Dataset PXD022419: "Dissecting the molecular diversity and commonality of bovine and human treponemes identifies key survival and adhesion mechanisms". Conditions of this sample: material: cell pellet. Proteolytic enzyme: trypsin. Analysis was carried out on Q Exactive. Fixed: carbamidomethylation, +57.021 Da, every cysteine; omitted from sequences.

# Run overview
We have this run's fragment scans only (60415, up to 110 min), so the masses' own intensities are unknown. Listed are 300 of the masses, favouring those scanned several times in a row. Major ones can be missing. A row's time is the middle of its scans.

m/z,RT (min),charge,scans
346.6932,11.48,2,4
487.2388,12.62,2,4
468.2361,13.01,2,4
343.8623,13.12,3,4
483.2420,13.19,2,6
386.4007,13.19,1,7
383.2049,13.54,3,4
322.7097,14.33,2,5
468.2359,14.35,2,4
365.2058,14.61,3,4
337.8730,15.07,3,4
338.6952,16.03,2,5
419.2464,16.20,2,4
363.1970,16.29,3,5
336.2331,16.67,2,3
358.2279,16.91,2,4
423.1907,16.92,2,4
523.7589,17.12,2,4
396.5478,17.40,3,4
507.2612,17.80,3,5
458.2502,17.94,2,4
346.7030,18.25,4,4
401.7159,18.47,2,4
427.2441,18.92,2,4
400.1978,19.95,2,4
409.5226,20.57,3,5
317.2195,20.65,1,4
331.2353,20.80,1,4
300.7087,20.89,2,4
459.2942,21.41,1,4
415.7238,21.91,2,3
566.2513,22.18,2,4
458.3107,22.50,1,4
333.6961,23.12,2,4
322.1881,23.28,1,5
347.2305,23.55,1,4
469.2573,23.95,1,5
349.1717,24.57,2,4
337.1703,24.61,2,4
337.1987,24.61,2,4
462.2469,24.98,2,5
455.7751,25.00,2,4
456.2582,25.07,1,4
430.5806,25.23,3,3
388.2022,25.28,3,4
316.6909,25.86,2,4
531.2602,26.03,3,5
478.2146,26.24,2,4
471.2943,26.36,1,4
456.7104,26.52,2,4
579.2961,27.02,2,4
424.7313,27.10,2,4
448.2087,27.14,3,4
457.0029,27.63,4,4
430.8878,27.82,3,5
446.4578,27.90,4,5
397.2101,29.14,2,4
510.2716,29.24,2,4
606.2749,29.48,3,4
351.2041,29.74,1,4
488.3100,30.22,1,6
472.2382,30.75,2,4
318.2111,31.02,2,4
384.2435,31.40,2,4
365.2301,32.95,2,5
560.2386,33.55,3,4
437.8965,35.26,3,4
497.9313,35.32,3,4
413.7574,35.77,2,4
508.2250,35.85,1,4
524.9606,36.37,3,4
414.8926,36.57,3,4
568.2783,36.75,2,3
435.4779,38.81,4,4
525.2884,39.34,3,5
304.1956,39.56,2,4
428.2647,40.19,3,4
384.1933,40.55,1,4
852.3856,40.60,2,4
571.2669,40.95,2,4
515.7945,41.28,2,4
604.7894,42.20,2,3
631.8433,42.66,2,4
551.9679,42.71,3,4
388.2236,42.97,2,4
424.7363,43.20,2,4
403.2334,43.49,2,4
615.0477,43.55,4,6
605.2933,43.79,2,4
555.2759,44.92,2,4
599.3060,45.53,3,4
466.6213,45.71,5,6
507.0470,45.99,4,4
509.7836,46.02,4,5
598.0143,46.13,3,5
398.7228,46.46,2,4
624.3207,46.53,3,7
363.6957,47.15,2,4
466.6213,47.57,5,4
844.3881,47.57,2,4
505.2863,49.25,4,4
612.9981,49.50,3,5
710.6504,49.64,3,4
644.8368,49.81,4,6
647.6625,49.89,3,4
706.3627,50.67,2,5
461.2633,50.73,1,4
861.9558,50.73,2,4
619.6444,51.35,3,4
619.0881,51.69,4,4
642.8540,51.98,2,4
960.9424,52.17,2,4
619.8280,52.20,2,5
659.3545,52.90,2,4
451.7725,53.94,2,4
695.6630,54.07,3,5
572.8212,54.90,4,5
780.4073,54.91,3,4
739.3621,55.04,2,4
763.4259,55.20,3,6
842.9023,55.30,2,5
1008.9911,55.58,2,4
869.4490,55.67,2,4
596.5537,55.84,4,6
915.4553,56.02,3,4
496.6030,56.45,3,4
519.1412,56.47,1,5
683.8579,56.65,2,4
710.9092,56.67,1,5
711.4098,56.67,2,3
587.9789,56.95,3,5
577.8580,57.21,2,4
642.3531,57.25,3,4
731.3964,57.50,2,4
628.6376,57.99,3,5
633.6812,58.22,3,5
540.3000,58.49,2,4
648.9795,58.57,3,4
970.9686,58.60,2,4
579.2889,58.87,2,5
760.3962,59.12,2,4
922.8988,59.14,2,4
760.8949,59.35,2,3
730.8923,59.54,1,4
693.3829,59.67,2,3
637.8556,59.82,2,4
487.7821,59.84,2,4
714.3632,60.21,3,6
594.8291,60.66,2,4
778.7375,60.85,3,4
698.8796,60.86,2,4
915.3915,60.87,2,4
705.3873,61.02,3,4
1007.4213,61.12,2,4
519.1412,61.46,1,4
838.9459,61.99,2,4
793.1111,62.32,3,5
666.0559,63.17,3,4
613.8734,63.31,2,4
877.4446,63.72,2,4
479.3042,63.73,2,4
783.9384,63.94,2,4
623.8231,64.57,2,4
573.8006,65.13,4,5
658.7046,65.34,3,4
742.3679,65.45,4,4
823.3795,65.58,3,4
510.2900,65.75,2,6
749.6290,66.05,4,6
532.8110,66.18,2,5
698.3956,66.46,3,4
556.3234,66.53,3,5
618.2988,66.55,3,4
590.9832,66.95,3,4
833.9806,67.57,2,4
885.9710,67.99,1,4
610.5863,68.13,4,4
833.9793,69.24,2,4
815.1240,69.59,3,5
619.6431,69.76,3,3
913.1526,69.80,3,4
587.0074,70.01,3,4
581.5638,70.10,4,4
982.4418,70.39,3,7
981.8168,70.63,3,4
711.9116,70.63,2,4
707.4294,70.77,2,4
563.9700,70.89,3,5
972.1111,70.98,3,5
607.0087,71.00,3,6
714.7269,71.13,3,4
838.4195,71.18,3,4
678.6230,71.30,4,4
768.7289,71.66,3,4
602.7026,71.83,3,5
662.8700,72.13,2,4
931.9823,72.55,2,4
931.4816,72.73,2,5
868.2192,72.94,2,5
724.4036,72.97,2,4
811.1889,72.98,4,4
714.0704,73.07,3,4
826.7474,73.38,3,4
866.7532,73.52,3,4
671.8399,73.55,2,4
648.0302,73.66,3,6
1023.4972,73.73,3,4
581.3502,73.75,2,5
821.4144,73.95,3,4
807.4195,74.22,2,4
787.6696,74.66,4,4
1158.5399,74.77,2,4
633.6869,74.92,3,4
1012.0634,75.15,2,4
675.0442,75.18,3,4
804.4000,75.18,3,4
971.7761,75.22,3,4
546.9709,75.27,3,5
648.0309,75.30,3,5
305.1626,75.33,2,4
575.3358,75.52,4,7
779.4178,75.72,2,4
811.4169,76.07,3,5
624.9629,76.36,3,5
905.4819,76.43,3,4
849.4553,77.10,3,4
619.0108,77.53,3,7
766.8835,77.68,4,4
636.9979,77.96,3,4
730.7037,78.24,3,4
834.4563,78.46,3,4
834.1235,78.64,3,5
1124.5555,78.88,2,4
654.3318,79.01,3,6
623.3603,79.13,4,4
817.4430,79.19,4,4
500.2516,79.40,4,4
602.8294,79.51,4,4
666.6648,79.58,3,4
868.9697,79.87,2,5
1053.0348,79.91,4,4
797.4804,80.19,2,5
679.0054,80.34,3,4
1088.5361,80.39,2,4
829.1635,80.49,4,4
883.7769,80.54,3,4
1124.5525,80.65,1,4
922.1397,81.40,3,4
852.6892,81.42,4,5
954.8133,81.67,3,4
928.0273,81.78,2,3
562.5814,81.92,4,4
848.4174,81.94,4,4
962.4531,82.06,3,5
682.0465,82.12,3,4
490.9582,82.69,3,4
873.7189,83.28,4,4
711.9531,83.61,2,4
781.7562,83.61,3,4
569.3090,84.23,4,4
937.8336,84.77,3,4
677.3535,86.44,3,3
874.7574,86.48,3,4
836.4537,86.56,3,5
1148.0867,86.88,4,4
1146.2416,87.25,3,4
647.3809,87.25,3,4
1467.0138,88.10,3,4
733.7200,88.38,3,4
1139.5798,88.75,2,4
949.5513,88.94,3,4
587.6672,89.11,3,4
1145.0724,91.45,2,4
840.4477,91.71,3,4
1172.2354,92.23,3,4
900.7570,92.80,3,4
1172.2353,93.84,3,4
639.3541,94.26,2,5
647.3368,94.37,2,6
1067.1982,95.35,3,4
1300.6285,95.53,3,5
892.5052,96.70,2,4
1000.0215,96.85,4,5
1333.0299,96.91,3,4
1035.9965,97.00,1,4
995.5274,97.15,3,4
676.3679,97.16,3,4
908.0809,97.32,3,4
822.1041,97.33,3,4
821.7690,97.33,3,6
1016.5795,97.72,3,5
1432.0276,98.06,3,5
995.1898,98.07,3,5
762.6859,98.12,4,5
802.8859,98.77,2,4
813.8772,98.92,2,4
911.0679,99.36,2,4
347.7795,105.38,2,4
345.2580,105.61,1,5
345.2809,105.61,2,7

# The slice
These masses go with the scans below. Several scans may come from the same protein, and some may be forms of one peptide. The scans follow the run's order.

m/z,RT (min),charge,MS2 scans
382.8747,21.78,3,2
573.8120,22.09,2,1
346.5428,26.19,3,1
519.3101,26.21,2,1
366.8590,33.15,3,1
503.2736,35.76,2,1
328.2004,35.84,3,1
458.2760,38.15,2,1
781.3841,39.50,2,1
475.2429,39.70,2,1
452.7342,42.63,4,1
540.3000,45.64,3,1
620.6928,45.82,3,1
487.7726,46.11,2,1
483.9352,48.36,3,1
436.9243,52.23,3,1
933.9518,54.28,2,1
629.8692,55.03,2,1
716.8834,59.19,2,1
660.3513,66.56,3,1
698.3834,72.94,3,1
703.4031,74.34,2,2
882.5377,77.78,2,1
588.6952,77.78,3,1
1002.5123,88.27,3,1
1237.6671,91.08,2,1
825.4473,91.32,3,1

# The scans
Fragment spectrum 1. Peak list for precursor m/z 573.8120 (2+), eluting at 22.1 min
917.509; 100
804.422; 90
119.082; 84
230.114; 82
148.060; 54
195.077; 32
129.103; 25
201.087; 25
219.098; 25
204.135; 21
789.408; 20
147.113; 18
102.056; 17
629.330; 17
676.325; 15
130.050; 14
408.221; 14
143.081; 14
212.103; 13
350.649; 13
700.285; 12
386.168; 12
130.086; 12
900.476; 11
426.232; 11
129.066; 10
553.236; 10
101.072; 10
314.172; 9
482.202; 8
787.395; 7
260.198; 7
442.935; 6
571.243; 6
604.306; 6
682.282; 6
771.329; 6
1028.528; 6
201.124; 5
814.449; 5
Proposed sequence: TQISIRDEGK [99%]
Peak assignments: [(147.113, "y1 +K"), (204.135, "y2 +G"), (604.306, "y5 +RDE"), (804.422, "y7 +SI"), (917.509, "y8 +I"), (230.114, "b2 +TQ"), (814.449, "b7"), (129.103, "y1-H2O"), (130.086, "y1-NH3"), (787.395, "y7-NH3"), (900.476, "y8-NH3"), (212.103, "b2-H2O"), (201.124, "int IS"), (101.072, "Imm-Q"), (102.056, "Imm-E")]

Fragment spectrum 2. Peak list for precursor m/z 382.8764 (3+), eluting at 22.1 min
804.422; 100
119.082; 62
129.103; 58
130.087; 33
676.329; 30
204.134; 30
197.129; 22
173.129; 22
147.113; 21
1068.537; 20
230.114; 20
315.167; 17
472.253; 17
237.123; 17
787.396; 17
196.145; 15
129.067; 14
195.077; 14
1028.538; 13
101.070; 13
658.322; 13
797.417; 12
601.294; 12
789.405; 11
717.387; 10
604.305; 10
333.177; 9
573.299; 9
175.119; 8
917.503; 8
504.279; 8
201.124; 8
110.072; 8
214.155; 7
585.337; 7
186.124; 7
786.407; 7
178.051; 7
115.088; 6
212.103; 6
Same neutral mass as scan 1, in a different charge state and at about the same time. Shared peaks include that scan's b2, y1, y2, y5, y7 and y8.
Proposed sequence: TQISIRDEGK [99%]
Peak assignments: [(147.113, "y1 +K"), (204.134, "y2 +G"), (333.177, "y3 +E"), (604.305, "y5 +RD"), (717.387, "y6 +I"), (804.422, "y7 +S"), (917.503, "y8 +I"), (230.114, "b2 +TQ"), (129.103, "y1-H2O"), (130.087, "y1-NH3"), (186.124, "y2-H2O"), (315.167, "y3-H2O"), (786.407, "y7-H2O"), (787.396, "y7-NH3"), (1028.538, "y9-NH3"), (212.103, "b2-H2O"), (797.417, "b7-NH3"), (173.129, "int IS-CO"), (201.124, "int IS"), (472.253, "int SIRD"), (101.070, "Imm-Q")]

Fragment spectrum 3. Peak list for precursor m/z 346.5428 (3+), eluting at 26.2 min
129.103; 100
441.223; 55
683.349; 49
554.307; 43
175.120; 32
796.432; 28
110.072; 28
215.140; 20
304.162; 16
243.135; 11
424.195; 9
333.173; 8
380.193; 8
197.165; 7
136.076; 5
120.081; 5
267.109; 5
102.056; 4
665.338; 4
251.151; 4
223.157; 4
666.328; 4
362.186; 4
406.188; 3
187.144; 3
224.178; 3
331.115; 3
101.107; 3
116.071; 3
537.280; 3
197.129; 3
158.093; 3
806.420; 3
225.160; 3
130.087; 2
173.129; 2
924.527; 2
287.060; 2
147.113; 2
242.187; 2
Proposed sequence: LKLEIHER [99%]
Peak assignments: [(175.120, "y1 +R"), (304.162, "y2 +E"), (441.223, "y3 +H"), (554.307, "y4 +I"), (683.349, "y5 +E"), (796.432, "y6 +L"), (924.527, "y7 +K"), (242.187, "b2 +LK"), (158.093, "y1-NH3"), (424.195, "y3-NH3"), (537.280, "y4-NH3"), (665.338, "y5-H2O"), (666.328, "y5-NH3"), (333.173, "y5-H2O++"), (224.178, "b2-H2O"), (225.160, "b2-NH3"), (215.140, "int LE-CO"), (223.157, "int IH-CO"), (243.135, "int LE"), (251.151, "int IH"), (267.109, "int HE"), (362.186, "int EIH-H2O"), (380.193, "int EIH"), (101.107, "Imm-K"), (102.056, "Imm-E"), (110.072, "Imm-H")]

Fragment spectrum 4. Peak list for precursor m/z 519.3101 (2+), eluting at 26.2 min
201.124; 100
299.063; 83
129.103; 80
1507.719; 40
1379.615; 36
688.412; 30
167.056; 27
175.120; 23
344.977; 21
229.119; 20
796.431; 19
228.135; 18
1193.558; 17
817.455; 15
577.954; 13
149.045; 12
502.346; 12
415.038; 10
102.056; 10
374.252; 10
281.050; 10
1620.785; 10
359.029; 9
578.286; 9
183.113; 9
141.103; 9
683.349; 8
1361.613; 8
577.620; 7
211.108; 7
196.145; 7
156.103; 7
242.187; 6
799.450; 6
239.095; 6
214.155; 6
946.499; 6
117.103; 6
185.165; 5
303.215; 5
Same neutral mass as scan 3, in a different charge state and at about the same time. Recurring here: scan 3's b2, y1, y5 and y6.
Proposed sequence: LKLEIHER [90%]
Peak assignments: [(175.120, "y1 +R"), (683.349, "y5"), (796.431, "y6 +L"), (242.187, "b2 +LK"), (102.056, "Imm-E")]

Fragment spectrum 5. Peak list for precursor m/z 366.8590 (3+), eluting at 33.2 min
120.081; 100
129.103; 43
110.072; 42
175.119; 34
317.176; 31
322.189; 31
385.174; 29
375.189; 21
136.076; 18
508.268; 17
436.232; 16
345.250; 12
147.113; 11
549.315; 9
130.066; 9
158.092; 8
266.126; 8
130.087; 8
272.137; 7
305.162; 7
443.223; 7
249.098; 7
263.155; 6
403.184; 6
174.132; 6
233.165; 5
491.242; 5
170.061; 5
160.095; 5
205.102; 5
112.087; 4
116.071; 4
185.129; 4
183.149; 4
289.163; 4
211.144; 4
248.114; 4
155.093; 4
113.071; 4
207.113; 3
Proposed sequence: HQHFLFNR [99%]
Peak assignments: [(175.119, "y1 +R"), (289.163, "y2 +N"), (436.232, "y3 +F"), (549.315, "y4 +L"), (266.126, "b2 +HQ"), (403.184, "b3 +H"), (158.092, "y1-NH3"), (272.137, "y2-NH3"), (248.114, "b2-H2O"), (249.098, "b2-NH3"), (385.174, "b3-H2O"), (375.189, "a3"), (110.072, "Imm-H"), (112.087, "Imm-R-NH3"), (120.081, "Imm-F")]

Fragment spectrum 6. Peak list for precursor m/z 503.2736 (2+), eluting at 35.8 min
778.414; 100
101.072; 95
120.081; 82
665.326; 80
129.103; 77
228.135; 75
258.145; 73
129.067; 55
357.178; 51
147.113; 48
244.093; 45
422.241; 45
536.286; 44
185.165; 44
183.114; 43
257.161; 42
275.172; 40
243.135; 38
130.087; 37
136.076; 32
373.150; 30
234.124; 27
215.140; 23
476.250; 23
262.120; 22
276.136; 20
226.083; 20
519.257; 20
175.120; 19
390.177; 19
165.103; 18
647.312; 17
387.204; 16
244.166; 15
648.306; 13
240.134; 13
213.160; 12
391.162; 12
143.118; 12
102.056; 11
Proposed sequence: GAVLENFQK [99%]
Peak assignments: [(147.113, "y1 +K"), (275.172, "y2 +Q"), (422.241, "y3 +F"), (536.286, "y4 +N"), (665.326, "y5 +E"), (778.414, "y6 +L"), (129.067, "b2 +GA"), (228.135, "b3 +V"), (129.103, "y1-H2O"), (130.087, "y1-NH3"), (257.161, "y2-H2O"), (258.145, "y2-NH3"), (519.257, "y4-NH3"), (647.312, "y5-H2O"), (648.306, "y5-NH3"), (101.072, "a2"), (185.165, "int VL-CO"), (213.160, "int VL"), (215.140, "int LE-CO"), (226.083, "int EN-H2O"), (234.124, "int NF-CO"), (243.135, "int LE"), (244.093, "int EN"), (262.120, "int NF"), (276.136, "int FQ"), (357.178, "int LEN"), (373.150, "int ENF-H2O"), (390.177, "int NFQ"), (391.162, "int ENF"), (102.056, "Imm-E"), (120.081, "Imm-F")]

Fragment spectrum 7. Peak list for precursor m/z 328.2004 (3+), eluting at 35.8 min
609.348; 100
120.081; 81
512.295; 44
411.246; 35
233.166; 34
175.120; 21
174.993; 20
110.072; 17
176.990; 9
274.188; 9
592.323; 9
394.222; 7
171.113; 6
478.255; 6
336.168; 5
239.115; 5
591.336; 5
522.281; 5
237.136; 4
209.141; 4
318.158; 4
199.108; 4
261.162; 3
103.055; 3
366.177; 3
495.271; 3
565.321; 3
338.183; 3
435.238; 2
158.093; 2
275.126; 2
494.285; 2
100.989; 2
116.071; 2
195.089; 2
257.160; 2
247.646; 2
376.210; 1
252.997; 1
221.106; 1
Proposed sequence: IFIPTHVR [99%]
Peak assignments: [(175.120, "y1 +R"), (274.188, "y2 +V"), (411.246, "y3 +H"), (512.295, "y4 +T"), (609.348, "y5 +P"), (261.162, "b2 +IF"), (158.093, "y1-NH3"), (257.160, "y2-NH3"), (394.222, "y3-NH3"), (494.285, "y4-H2O"), (495.271, "y4-NH3"), (247.646, "y4-H2O++"), (591.336, "y5-H2O"), (592.323, "y5-NH3"), (233.166, "a2"), (171.113, "int PT-CO"), (199.108, "int PT"), (209.141, "int HV-CO"), (221.106, "int TH-H2O"), (237.136, "int HV"), (239.115, "int TH"), (318.158, "int PTH-H2O"), (336.168, "int PTH"), (338.183, "int THV"), (435.238, "int PTHV"), (110.072, "Imm-H"), (120.081, "Imm-F")]

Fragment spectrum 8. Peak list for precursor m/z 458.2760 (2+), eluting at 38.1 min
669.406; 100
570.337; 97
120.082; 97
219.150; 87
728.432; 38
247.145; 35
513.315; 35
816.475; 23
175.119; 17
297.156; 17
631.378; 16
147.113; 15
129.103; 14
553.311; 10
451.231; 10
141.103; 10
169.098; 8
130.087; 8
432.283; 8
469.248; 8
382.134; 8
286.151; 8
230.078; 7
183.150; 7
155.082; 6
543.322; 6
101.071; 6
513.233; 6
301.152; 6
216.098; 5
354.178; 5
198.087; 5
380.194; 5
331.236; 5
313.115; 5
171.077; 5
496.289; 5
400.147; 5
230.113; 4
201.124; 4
Proposed sequence: VFVGPIQR [99%]
Peak assignments: [(175.119, "y1 +R"), (513.315, "y4 +PIQ"), (570.337, "y5 +G"), (669.406, "y6 +V"), (816.475, "y7 +F"), (247.145, "b2 +VF"), (286.151, "y2-NH3"), (496.289, "y4-NH3"), (553.311, "y5-NH3"), (219.150, "a2"), (155.082, "int GP"), (101.071, "Imm-Q"), (120.082, "Imm-F")]
Likely also present: IDNTSLPAQTAIK, charge 3, m/z 457.92; its peaks: y1 147.113, y3 331.236, y4 432.283, y6 631.378, y7 728.432

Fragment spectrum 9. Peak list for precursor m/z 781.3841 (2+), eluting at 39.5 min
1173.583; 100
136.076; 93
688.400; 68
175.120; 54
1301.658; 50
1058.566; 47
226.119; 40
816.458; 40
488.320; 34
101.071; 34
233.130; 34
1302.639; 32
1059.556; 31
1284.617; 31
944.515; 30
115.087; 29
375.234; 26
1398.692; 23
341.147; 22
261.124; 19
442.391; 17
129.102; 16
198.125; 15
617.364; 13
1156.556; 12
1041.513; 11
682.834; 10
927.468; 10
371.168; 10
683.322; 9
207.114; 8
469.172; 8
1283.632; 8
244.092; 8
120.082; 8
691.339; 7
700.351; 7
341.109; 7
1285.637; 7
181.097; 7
Proposed sequence: YPQDNQQAELSLR [99%]
Peak assignments: [(175.120, "y1 +R"), (375.234, "y3 +SL"), (488.320, "y4 +L"), (617.364, "y5 +E"), (688.400, "y6 +A"), (816.458, "y7 +Q"), (944.515, "y8 +Q"), (1058.566, "y9 +N"), (1173.583, "y10 +D"), (1301.658, "y11 +Q"), (1398.692, "y12 +P"), (261.124, "b2 +YP"), (1156.556, "y10-NH3"), (1283.632, "y11-H2O"), (1284.617, "y11-NH3"), (691.339, "y12-NH3++"), (371.168, "b3-H2O"), (233.130, "a2"), (198.125, "int PQ-CO"), (226.119, "int PQ"), (244.092, "int QD"), (341.147, "int PQD"), (101.071, "Imm-Q"), (136.076, "Imm-Y")]

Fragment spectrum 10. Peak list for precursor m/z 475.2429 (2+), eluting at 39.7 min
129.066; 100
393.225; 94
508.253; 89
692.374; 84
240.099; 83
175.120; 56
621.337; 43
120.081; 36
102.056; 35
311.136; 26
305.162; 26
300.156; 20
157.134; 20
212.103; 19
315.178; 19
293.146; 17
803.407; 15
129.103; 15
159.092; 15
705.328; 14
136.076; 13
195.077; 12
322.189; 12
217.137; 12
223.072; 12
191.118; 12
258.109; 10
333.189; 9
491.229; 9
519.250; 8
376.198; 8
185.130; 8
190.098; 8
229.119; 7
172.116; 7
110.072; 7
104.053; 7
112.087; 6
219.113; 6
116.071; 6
Proposed sequence: EQALDAFR [99%]
Peak assignments: [(175.120, "y1 +R"), (322.189, "y2 +F"), (393.225, "y3 +A"), (508.253, "y4 +D"), (621.337, "y5 +L"), (692.374, "y6 +A"), (258.109, "b2 +EQ"), (305.162, "y2-NH3"), (376.198, "y3-NH3"), (491.229, "y4-NH3"), (803.407, "y7-NH3"), (240.099, "b2-H2O"), (311.136, "b3-H2O"), (102.056, "a1"), (157.134, "int AL-CO"), (185.130, "int AL"), (191.118, "int AF-CO"), (219.113, "int AF"), (229.119, "int LD"), (300.156, "int ALD"), (112.087, "Imm-R-NH3"), (120.081, "Imm-F")]

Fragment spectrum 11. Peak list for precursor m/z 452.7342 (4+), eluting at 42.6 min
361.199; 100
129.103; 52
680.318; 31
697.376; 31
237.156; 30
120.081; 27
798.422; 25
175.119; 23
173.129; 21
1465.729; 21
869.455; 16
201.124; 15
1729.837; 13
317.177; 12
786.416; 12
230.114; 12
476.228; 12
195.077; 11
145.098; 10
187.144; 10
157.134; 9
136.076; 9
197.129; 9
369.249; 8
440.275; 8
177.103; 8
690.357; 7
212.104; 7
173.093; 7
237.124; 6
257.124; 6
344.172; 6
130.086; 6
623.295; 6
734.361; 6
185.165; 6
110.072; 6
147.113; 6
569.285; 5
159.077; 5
Proposed sequence: TQISIRDEGKGFDWR [99%]
Peak assignments: [(175.119, "y1 +R"), (361.199, "y2 +W"), (476.228, "y3 +D"), (623.295, "y4 +F"), (680.318, "y5 +G"), (1465.729, "y12"), (230.114, "b2 +TQ"), (344.172, "y2-NH3"), (212.104, "b2-H2O"), (120.081, "Imm-F")]
Likely also present: TADKTYTSLTVVLATGAEHRK, charge 5, m/z 453.25; its peaks: y1 147.113, b2 173.093, y3 440.275, y6 697.376, y7 798.422, y8 869.455

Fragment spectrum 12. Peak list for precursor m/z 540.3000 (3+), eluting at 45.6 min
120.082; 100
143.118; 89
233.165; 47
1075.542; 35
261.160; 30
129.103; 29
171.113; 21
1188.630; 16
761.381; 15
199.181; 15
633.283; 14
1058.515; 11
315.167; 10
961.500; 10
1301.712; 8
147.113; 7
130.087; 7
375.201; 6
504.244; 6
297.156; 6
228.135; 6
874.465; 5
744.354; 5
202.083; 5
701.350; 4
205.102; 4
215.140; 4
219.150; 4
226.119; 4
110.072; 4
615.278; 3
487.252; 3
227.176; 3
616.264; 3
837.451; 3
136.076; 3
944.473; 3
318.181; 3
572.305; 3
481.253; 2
Proposed sequence: AVFLINSLKEENNK [99%]
Peak assignments: [(147.113, "y1 +K"), (261.160, "y2 +N"), (375.201, "y3 +N"), (504.244, "y4 +E"), (633.283, "y5 +E"), (761.381, "y6 +K"), (874.465, "y7 +L"), (961.500, "y8 +S"), (481.253, "y8++"), (1075.542, "y9 +N"), (1188.630, "y10 +I"), (1301.712, "y11 +L"), (171.113, "b2 +AV"), (318.181, "b3 +F"), (129.103, "y1-H2O"), (130.087, "y1-NH3"), (615.278, "y5-H2O"), (616.264, "y5-NH3"), (744.354, "y6-NH3"), (944.473, "y8-NH3"), (1058.515, "y9-NH3"), (143.118, "a2"), (199.181, "int LI-CO"), (202.083, "int NS"), (227.176, "int LI"), (228.135, "int IN"), (297.156, "int INS-H2O"), (315.167, "int INS"), (120.082, "Imm-F")]

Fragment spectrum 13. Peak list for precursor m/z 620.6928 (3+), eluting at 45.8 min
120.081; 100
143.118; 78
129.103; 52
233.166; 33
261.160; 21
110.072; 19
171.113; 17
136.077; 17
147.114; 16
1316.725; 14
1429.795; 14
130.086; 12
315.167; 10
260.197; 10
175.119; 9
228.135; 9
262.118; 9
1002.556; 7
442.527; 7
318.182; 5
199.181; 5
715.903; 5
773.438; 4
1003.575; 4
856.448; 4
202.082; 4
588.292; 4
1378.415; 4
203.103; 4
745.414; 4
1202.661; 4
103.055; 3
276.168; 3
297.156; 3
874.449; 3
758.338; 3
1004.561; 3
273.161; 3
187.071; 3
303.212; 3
Relative to scan 12, this peptide measures about 241.18 Da heavier. Recurring here: scan 12's b2, b3 and y1. Shifted by that mass: that scan's y5 to 874.449 (y7 here), y6 to 1002.556 (y8 here), y8 to 1202.661 (y10 here), y9 to 1316.725 (y11 here), y10 to 1429.795 (y12 here).
Proposed sequence: AVFLINSLKEENNKLK [99%]
Peak assignments: [(147.114, "y1 +K"), (260.197, "y2 +L"), (874.449, "y7"), (1002.556, "y8 +K"), (1202.661, "y10 +SL"), (1316.725, "y11 +N"), (1429.795, "y12 +I"), (171.113, "b2 +AV"), (318.182, "b3 +F"), (745.414, "b7"), (129.103, "y1-H2O"), (130.086, "y1-NH3"), (856.448, "y7-H2O"), (143.118, "a2"), (202.082, "int NS"), (228.135, "int IN"), (233.166, "int FL-CO"), (261.160, "int FL"), (297.156, "int INS-H2O"), (315.167, "int INS"), (120.081, "Imm-F")]

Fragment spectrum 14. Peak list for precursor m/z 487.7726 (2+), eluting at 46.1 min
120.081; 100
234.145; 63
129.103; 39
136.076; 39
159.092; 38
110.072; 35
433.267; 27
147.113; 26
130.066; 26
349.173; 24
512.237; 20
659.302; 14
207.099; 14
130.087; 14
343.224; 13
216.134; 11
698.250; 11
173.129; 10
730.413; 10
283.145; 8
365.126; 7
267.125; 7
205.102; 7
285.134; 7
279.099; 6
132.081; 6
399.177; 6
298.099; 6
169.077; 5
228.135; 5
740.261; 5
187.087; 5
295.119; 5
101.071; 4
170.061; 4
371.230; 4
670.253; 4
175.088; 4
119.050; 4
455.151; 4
Proposed sequence: MLNLDQIK [90%]
Peak assignments: [(147.113, "y1 +K"), (730.413, "y6"), (129.103, "y1-H2O"), (130.087, "y1-NH3"), (371.230, "y3-NH3"), (101.071, "Imm-Q")]
Likely also present: NFHCGWFYDSK, charge 3, m/z 487.54; its peaks: y2 234.145, y3 349.173, b3 399.177, y4 512.237, y5 659.302

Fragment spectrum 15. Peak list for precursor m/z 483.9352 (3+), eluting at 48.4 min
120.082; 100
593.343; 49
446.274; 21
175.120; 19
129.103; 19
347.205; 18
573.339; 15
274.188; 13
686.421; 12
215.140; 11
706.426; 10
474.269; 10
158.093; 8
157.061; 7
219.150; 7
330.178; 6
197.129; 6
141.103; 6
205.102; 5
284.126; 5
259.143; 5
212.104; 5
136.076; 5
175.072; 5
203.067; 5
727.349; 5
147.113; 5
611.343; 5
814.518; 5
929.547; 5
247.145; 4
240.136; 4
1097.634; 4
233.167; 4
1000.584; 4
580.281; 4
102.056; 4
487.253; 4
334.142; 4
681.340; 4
Proposed sequence: QKEPNFLFVATR [90%]
Peak assignments: [(175.120, "y1 +R"), (347.205, "y3 +AT"), (446.274, "y4 +V"), (593.343, "y5 +F"), (706.426, "y6 +L"), (158.093, "y1-NH3"), (259.143, "y2-NH3"), (330.178, "y3-NH3"), (240.136, "b2-NH3"), (727.349, "b6-NH3"), (212.104, "int PN"), (219.150, "int FV-CO"), (247.145, "int FV"), (102.056, "Imm-E"), (120.082, "Imm-F")]

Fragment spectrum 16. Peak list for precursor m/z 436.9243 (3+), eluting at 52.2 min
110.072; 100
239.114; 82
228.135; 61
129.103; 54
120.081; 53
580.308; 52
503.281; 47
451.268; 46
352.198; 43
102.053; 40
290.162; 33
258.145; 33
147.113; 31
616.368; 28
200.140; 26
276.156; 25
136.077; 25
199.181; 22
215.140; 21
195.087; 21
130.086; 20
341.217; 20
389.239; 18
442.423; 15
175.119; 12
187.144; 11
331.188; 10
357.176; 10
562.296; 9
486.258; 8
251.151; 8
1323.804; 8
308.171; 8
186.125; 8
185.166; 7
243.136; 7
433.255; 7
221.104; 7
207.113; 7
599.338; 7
Proposed sequence: HTLVEIINLEK [99%]
Peak assignments: [(147.113, "y1 +K"), (276.156, "y2 +E"), (389.239, "y3 +L"), (503.281, "y4 +N"), (616.368, "y5 +I"), (239.114, "b2 +HT"), (352.198, "b3 +L"), (451.268, "b4 +V"), (580.308, "b5 +E"), (129.103, "y1-H2O"), (130.086, "y1-NH3"), (258.145, "y2-H2O"), (486.258, "y4-NH3"), (599.338, "y5-NH3"), (221.104, "b2-H2O"), (433.255, "b4-H2O"), (562.296, "b5-H2O"), (187.144, "int TL-CO"), (200.140, "int IN-CO"), (215.140, "int TL"), (228.135, "int IN"), (243.136, "int EI"), (341.217, "int IIN"), (357.176, "int NLE"), (110.072, "Imm-H")]

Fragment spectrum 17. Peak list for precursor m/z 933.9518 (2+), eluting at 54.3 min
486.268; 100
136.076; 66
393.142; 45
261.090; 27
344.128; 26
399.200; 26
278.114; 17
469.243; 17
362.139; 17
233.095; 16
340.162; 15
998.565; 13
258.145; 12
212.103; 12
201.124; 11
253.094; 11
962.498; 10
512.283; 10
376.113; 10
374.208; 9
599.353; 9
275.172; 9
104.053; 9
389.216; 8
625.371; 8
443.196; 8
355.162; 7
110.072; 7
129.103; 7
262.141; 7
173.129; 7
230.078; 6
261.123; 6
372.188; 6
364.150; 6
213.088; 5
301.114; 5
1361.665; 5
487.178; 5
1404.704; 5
Proposed sequence: YNDIGNEVSFEIPNQK [99%]
Peak assignments: [(275.172, "y2 +QK"), (389.216, "y3 +N"), (486.268, "y4 +P"), (599.353, "y5 +I"), (962.498, "y8 +SFE"), (1361.665, "y12"), (278.114, "b2 +YN"), (393.142, "b3 +D"), (129.103, "y1-H2O"), (258.145, "y2-NH3"), (372.188, "y3-NH3"), (469.243, "y4-NH3"), (261.090, "b2-NH3"), (376.113, "b3-NH3"), (212.103, "int PN"), (230.078, "int ND"), (301.114, "int GNE"), (340.162, "int PNQ"), (364.150, "int SFE"), (136.076, "Imm-Y")]
Likely also present: METVYENPYILIHDK, charge 2, m/z 932.96; its peaks: y2 262.141, b3 362.139, y3 399.200, y4 512.283, y5 625.371, y8 998.565

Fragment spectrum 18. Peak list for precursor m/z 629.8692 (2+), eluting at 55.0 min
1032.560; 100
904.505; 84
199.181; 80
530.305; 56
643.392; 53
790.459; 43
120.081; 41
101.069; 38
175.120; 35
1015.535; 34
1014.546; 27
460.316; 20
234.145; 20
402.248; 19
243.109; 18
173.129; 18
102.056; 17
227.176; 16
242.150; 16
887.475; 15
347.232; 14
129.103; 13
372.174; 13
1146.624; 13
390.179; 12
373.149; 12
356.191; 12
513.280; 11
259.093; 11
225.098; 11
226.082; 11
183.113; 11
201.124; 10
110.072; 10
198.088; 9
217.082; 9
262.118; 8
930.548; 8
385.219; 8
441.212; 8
Proposed sequence: IIQNFIQNLR [99%]
Peak assignments: [(175.120, "y1 +R"), (402.248, "y3 +NL"), (530.305, "y4 +Q"), (643.392, "y5 +I"), (790.459, "y6 +F"), (904.505, "y7 +N"), (1032.560, "y8 +Q"), (227.176, "b2 +II"), (385.219, "y3-NH3"), (513.280, "y4-NH3"), (887.475, "y7-NH3"), (1015.535, "y8-NH3"), (199.181, "a2"), (242.150, "int IQ"), (243.109, "int QN"), (262.118, "int NF"), (390.179, "int QNF"), (120.081, "Imm-F")]

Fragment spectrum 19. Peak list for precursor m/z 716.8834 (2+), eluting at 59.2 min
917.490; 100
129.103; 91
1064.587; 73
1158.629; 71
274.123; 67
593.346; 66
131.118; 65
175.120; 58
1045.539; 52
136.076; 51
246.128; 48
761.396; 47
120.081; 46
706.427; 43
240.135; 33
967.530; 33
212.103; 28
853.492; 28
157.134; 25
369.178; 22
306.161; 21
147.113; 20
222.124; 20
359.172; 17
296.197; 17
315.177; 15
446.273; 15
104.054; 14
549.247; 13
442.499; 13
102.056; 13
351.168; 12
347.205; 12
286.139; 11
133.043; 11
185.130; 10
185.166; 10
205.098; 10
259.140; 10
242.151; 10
Relative to scan 15, the neutral mass is about 17.03 Da lighter. The peaks in common include that scan's y1, y3, y4, y5 and y6.
Proposed sequence: [Gln->pyro-Glu]-QKEPNFLFVATR [99%]
Peak assignments: [(175.120, "y1 +R"), (347.205, "y3 +AT"), (446.273, "y4 +V"), (593.346, "y5 +F"), (706.427, "y6 +L"), (853.492, "y7 +F"), (967.530, "y8 +N"), (1064.587, "y9 +P"), (240.135, "b2 +[Gln->pyro-Glu]-QK"), (369.178, "b3 +E"), (259.140, "y2-NH3"), (222.124, "b2-H2O"), (351.168, "b3-H2O"), (359.172, "int PNF"), (102.056, "Imm-E"), (120.081, "Imm-F")]
Likely also present: LCLQGVVLNEMR, charge 2, m/z 716.38; its peaks: b2 274.123, y2 306.161, y4 549.247, y6 761.396, y8 917.490, y10 1158.629

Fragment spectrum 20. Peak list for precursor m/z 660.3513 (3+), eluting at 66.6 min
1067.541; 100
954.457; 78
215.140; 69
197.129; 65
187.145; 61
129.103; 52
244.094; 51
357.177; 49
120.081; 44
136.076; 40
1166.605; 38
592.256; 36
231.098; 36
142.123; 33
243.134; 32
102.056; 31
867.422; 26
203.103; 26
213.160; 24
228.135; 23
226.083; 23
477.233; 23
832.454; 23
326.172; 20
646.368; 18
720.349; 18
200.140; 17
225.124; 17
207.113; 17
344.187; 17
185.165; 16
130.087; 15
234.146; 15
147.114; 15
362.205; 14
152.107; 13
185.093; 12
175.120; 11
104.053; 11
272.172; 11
Proposed sequence: ITELENLVLSFKDDQSK [99%]
Peak assignments: [(147.114, "y1 +K"), (234.146, "y2 +S"), (362.205, "y3 +Q"), (477.233, "y4 +D"), (592.256, "y5 +D"), (720.349, "y6 +K"), (867.422, "y7 +F"), (954.457, "y8 +S"), (1067.541, "y9 +L"), (1166.605, "y10 +V"), (215.140, "b2 +IT"), (344.187, "b3 +E"), (129.103, "y1-H2O"), (130.087, "y1-NH3"), (197.129, "b2-H2O"), (326.172, "b3-H2O"), (187.145, "a2"), (185.165, "int LV-CO"), (200.140, "int NL-CO"), (203.103, "int TE-CO"), (213.160, "int LV"), (225.124, "int EL-H2O"), (226.083, "int EN-H2O"), (228.135, "int NL"), (231.098, "int TE"), (243.134, "int EL"), (244.094, "int EN"), (357.177, "int LEN"), (102.056, "Imm-E"), (120.081, "Imm-F")]

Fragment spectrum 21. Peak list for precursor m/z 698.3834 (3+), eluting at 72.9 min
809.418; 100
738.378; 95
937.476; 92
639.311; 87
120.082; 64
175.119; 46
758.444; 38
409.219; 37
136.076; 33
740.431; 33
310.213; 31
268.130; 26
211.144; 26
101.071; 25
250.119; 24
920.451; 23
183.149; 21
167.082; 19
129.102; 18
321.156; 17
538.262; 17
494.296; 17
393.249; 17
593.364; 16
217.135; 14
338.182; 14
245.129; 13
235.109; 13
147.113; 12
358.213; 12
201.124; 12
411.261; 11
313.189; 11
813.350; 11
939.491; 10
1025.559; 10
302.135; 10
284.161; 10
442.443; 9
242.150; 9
Proposed sequence: FPIVTTVPSTIQAVTEAYR [99%]
Peak assignments: [(175.119, "y1 +R"), (338.182, "y2 +Y"), (409.219, "y3 +A"), (538.262, "y4 +E"), (639.311, "y5 +T"), (738.378, "y6 +V"), (809.418, "y7 +A"), (937.476, "y8 +Q"), (245.129, "b2 +FP"), (358.213, "b3 +I"), (758.444, "b7"), (321.156, "y2-NH3"), (920.451, "y8-NH3"), (740.431, "b7-H2O"), (1025.559, "b10-H2O"), (217.135, "a2"), (183.149, "int PI-CO"), (201.124, "int VT"), (211.144, "int PI"), (235.109, "int AY"), (242.150, "int IQ"), (284.161, "int VPS"), (302.135, "int TEA"), (310.213, "int PIV"), (313.189, "int IQA"), (411.261, "int PIVT"), (101.071, "Imm-Q"), (120.082, "Imm-F"), (136.076, "Imm-Y")]

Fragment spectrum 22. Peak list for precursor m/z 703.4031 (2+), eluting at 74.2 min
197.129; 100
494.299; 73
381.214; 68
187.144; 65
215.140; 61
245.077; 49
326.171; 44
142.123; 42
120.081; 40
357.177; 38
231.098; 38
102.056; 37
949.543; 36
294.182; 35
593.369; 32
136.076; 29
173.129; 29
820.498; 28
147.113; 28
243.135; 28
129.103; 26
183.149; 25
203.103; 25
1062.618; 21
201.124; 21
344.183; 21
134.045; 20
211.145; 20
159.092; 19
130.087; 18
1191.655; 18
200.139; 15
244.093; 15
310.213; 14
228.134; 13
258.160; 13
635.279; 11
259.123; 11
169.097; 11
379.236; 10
Against scan 20, the neutral mass is about 573.24 Da lighter. The peaks in common include that scan's b2, b3 and y1. Shifted by that mass: scan 20's y7 to 294.182 (y2 here), y8 to 381.214 (y3 here), y9 to 494.299 (y4 here), y10 to 593.369 (y5 here).
Proposed sequence: ITELENLVLSFK [99%]
Peak assignments: [(147.113, "y1 +K"), (294.182, "y2 +F"), (381.214, "y3 +S"), (494.299, "y4 +L"), (593.369, "y5 +V"), (820.498, "y7 +NL"), (949.543, "y8 +E"), (1062.618, "y9 +L"), (1191.655, "y10 +E"), (215.140, "b2 +IT"), (344.183, "b3 +E"), (129.103, "y1-H2O"), (130.087, "y1-NH3"), (197.129, "b2-H2O"), (326.171, "b3-H2O"), (187.144, "a2"), (173.129, "int LS-CO"), (200.139, "int NL-CO"), (201.124, "int LS"), (203.103, "int TE-CO"), (228.134, "int NL"), (231.098, "int TE"), (243.135, "int EL"), (244.093, "int EN"), (357.177, "int LEN"), (102.056, "Imm-E"), (120.081, "Imm-F")]

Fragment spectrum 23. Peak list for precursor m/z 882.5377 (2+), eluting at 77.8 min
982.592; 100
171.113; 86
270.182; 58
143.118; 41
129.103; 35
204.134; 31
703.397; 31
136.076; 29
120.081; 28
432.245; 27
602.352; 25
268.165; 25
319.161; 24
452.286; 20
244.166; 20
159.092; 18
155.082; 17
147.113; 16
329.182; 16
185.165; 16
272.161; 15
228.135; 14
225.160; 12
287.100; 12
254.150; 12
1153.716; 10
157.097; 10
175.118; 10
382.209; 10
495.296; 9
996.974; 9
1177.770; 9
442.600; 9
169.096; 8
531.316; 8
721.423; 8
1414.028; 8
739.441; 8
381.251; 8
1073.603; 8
Proposed sequence: AVVIGTAGIPGLLASLSPK [90%]
Peak assignments: [(147.113, "y1 +K"), (244.166, "y2 +P"), (531.316, "y5 +SLS"), (602.352, "y6 +A"), (982.592, "y10"), (171.113, "b2 +AV"), (270.182, "b3 +V"), (129.103, "y1-H2O"), (739.441, "y16-NH3++"), (143.118, "a2"), (155.082, "int PG"), (254.150, "int IGT-H2O"), (268.165, "int GIP"), (272.161, "int IGT"), (381.251, "int IPGL"), (452.286, "int PGLLA")]

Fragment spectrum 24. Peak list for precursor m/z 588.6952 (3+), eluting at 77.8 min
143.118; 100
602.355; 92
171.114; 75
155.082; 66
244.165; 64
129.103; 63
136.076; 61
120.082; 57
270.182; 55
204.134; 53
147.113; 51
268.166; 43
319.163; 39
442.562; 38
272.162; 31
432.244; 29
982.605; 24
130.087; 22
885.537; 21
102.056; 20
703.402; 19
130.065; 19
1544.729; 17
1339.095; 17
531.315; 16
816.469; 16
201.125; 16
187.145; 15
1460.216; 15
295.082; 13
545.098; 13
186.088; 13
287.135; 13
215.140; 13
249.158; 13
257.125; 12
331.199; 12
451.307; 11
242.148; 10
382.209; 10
Same neutral mass as scan 23, in a different charge state and at about the same time. Recurring here: scan 23's b2, b3, y1, y2, y5, y6 and y10.
Proposed sequence: AVVIGTAGIPGLLASLSPK [99%]
Peak assignments: [(147.113, "y1 +K"), (244.165, "y2 +P"), (331.199, "y3 +S"), (531.315, "y5 +SL"), (602.355, "y6 +A"), (885.537, "y9 +GLL"), (982.605, "y10 +P"), (171.114, "b2 +AV"), (270.182, "b3 +V"), (129.103, "y1-H2O"), (130.087, "y1-NH3"), (143.118, "a2"), (155.082, "int PG"), (201.125, "int SL"), (242.148, "int AGI"), (268.166, "int GIP"), (272.162, "int IGT"), (287.135, "int GTAG")]

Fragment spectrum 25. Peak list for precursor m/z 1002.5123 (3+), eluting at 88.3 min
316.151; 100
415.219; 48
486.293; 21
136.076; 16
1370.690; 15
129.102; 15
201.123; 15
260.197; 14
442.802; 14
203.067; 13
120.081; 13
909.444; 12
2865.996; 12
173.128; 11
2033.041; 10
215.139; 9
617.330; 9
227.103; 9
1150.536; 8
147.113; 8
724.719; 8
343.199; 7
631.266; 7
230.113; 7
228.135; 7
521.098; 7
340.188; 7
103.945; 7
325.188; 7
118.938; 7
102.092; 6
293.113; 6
Proposed sequence: SDIVIQTLSSYEEAVSVFKYEMPEIK [90%]
Peak assignments: [(147.113, "y1 +K"), (260.197, "y2 +I"), (486.293, "y4 +PE"), (617.330, "y5 +M"), (909.444, "y7 +YE"), (1370.690, "y11"), (203.067, "b2 +SD"), (316.151, "b3 +I"), (415.219, "b4 +V"), (129.102, "y1-H2O"), (173.128, "int LS-CO"), (201.123, "int LS"), (215.139, "int TL"), (227.103, "int PE"), (230.113, "int QT"), (293.113, "int YE"), (325.188, "int IQT-H2O"), (340.188, "int PEI"), (343.199, "int IQT"), (120.081, "Imm-F"), (136.076, "Imm-Y")]

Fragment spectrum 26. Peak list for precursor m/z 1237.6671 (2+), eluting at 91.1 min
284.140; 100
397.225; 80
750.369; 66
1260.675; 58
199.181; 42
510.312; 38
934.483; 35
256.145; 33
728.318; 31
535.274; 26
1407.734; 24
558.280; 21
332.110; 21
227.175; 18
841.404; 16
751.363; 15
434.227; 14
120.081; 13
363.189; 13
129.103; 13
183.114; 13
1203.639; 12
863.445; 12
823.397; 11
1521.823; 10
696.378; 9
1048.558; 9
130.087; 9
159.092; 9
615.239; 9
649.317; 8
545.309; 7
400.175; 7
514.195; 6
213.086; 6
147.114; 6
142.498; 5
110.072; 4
Proposed sequence: IITDDPWLLFGGVIAITNTASEK [99%]
Peak assignments: [(147.114, "y1 +K"), (363.189, "y3 +SE"), (434.227, "y4 +A"), (535.274, "y5 +T"), (649.317, "y6 +N"), (750.369, "y7 +T"), (863.445, "y8 +I"), (934.483, "y9 +A"), (1203.639, "y12 +GVI"), (1260.675, "y13 +G"), (1407.734, "y14 +F"), (227.175, "b2 +II"), (558.280, "b5 +TDD"), (841.404, "b7 +PW"), (129.103, "y1-H2O"), (130.087, "y1-NH3"), (823.397, "b7-H2O"), (199.181, "a2"), (213.086, "int DP"), (256.145, "int PW-CO"), (284.140, "int PW"), (332.110, "int TDD"), (397.225, "int PWL"), (510.312, "int PWLL"), (514.195, "int DDPW"), (120.081, "Imm-F"), (159.092, "Imm-W")]

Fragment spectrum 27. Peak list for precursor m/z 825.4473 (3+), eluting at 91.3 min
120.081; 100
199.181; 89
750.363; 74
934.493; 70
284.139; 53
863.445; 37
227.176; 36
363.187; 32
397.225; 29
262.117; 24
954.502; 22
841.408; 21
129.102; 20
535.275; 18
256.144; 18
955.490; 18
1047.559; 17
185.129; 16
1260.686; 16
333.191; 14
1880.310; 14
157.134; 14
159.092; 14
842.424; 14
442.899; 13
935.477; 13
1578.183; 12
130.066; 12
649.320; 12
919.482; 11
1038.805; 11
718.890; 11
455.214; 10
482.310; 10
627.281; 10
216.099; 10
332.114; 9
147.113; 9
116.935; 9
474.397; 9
Same neutral mass as scan 26, at another charge and at about the same time. The peaks in common include scan 26's y1, y3, y5, y6, y7, y8, y9 and y13.
Proposed sequence: IITDDPWLLFGGVIAITNTASEK [99%]
Peak assignments: [(147.113, "y1 +K"), (363.187, "y3 +SE"), (535.275, "y5 +TA"), (649.320, "y6 +N"), (750.363, "y7 +T"), (863.445, "y8 +I"), (934.493, "y9 +A"), (1047.559, "y10 +I"), (1260.686, "y13 +GGV"), (227.176, "b2 +II"), (841.408, "b7"), (954.502, "b8 +L"), (129.102, "y1-H2O"), (130.066, "y2-NH3++"), (199.181, "a2"), (157.134, "int IA-CO"), (185.129, "int IA"), (216.099, "int TN"), (256.144, "int PW-CO"), (262.117, "int FGG"), (284.139, "int PW"), (397.225, "int PWL"), (120.081, "Imm-F"), (159.092, "Imm-W")]

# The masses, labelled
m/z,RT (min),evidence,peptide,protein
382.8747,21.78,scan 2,TQISIRDEGK,Cyclic nucleotide-binding domain protein (A0A0B7GSZ0)
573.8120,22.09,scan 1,TQISIRDEGK,Cyclic nucleotide-binding domain protein (A0A0B7GSZ0)
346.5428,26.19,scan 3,LKLEIHER,Cell division protein ZapB (A0A0B7GXT1)
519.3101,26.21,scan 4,LKLEIHER,Cell division protein ZapB (A0A0B7GXT1)
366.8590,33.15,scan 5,HQHFLFNR,Cyclic nucleotide-binding domain protein (A0A0B7GSZ0)
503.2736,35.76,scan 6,GAVLENFQK,Sporulation and cell division repeat protein (A0A0B7GR79)
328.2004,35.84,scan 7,IFIPTHVR,Sporulation and cell division repeat protein (A0A0B7GR79)
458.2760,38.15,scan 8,VFVGPIQR,Sporulation and cell division repeat protein (A0A0B7GR79)
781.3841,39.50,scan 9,YPQDNQQAELSLR,Sporulation and cell division repeat protein (A0A0B7GR79)
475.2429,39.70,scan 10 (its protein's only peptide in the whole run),EQALDAFR,"ATP synthase, subunit F (A0A0B7GTD7) (rests on one peptide)"
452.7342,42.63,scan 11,TQISIRDEGKGFDWR,Cyclic nucleotide-binding domain protein (A0A0B7GSZ0)
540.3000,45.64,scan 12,AVFLINSLKEENNK,Cell division protein ZapB (A0A0B7GXT1)
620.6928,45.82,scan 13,AVFLINSLKEENNKLK,Cell division protein ZapB (A0A0B7GXT1)
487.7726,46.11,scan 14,MLNLDQIK,Cell division protein ZapB (A0A0B7GXT1)
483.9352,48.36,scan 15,QKEPNFLFVATR,Cyclic nucleotide-binding domain protein (A0A0B7GSZ0)
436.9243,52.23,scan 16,HTLVEIINLEK,Sporulation and cell division repeat protein (A0A0B7GR79)
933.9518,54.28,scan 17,YNDIGNEVSFEIPNQK,Cyclic nucleotide-binding domain protein (A0A0B7GSZ0)
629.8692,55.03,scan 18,IIQNFIQNLR,Cyclic nucleotide-binding domain protein (A0A0B7GSZ0)
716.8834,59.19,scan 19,[Gln->pyro-Glu]-QKEPNFLFVATR,Cyclic nucleotide-binding domain protein (A0A0B7GSZ0)
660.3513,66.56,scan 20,ITELENLVLSFKDDQSK,Cell division protein ZapB (A0A0B7GXT1)
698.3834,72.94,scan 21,FPIVTTVPSTIQAVTEAYR,Cyclic nucleotide-binding domain protein (A0A0B7GSZ0)
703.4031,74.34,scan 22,ITELENLVLSFK,Cell division protein ZapB (A0A0B7GXT1)
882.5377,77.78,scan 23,AVVIGTAGIPGLLASLSPK,Sporulation and cell division repeat protein (A0A0B7GR79)
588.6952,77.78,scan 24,AVVIGTAGIPGLLASLSPK,Sporulation and cell division repeat protein (A0A0B7GR79)
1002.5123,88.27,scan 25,SDIVIQTLSSYEEAVSVFKYEMPEIK,Cyclic nucleotide-binding domain protein (A0A0B7GSZ0)
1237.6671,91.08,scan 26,IITDDPWLLFGGVIAITNTASEK,Cyclic nucleotide-binding domain protein (A0A0B7GSZ0)
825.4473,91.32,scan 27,IITDDPWLLFGGVIAITNTASEK,Cyclic nucleotide-binding domain protein (A0A0B7GSZ0)

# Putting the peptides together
- Scans 1, 2, 5, 11, 15, 17, 18, 19, 21, 25, 26 and 27: 9 peptides of Cyclic nucleotide-binding domain protein (FUT82_04460, A0A0B7GSZ0, Treponema phagedenis). These scans cover residues 4-22, 26-51, 68-90, 96-107, 124-131, 242-256 and 274-299 of its 438 residues.
- Scans 3, 4, 12, 13, 14, 20 and 22: 6 peptides of Cell division protein ZapB (FUT82_02840, A0A0B7GXT1, Treponema phagedenis). These scans cover residues 1-8, 17-38 and 42-58 of its 124 residues.
- Scans 6, 7, 8, 9, 16, 23 and 24: 6 peptides of Sporulation and cell division repeat protein (TPHV1_140052, A0A0B7GR79, Treponema phagedenis). These scans cover residues 49-59, 65-83, 100-107, 230-242, 491-498 and 502-510 of its 522 residues.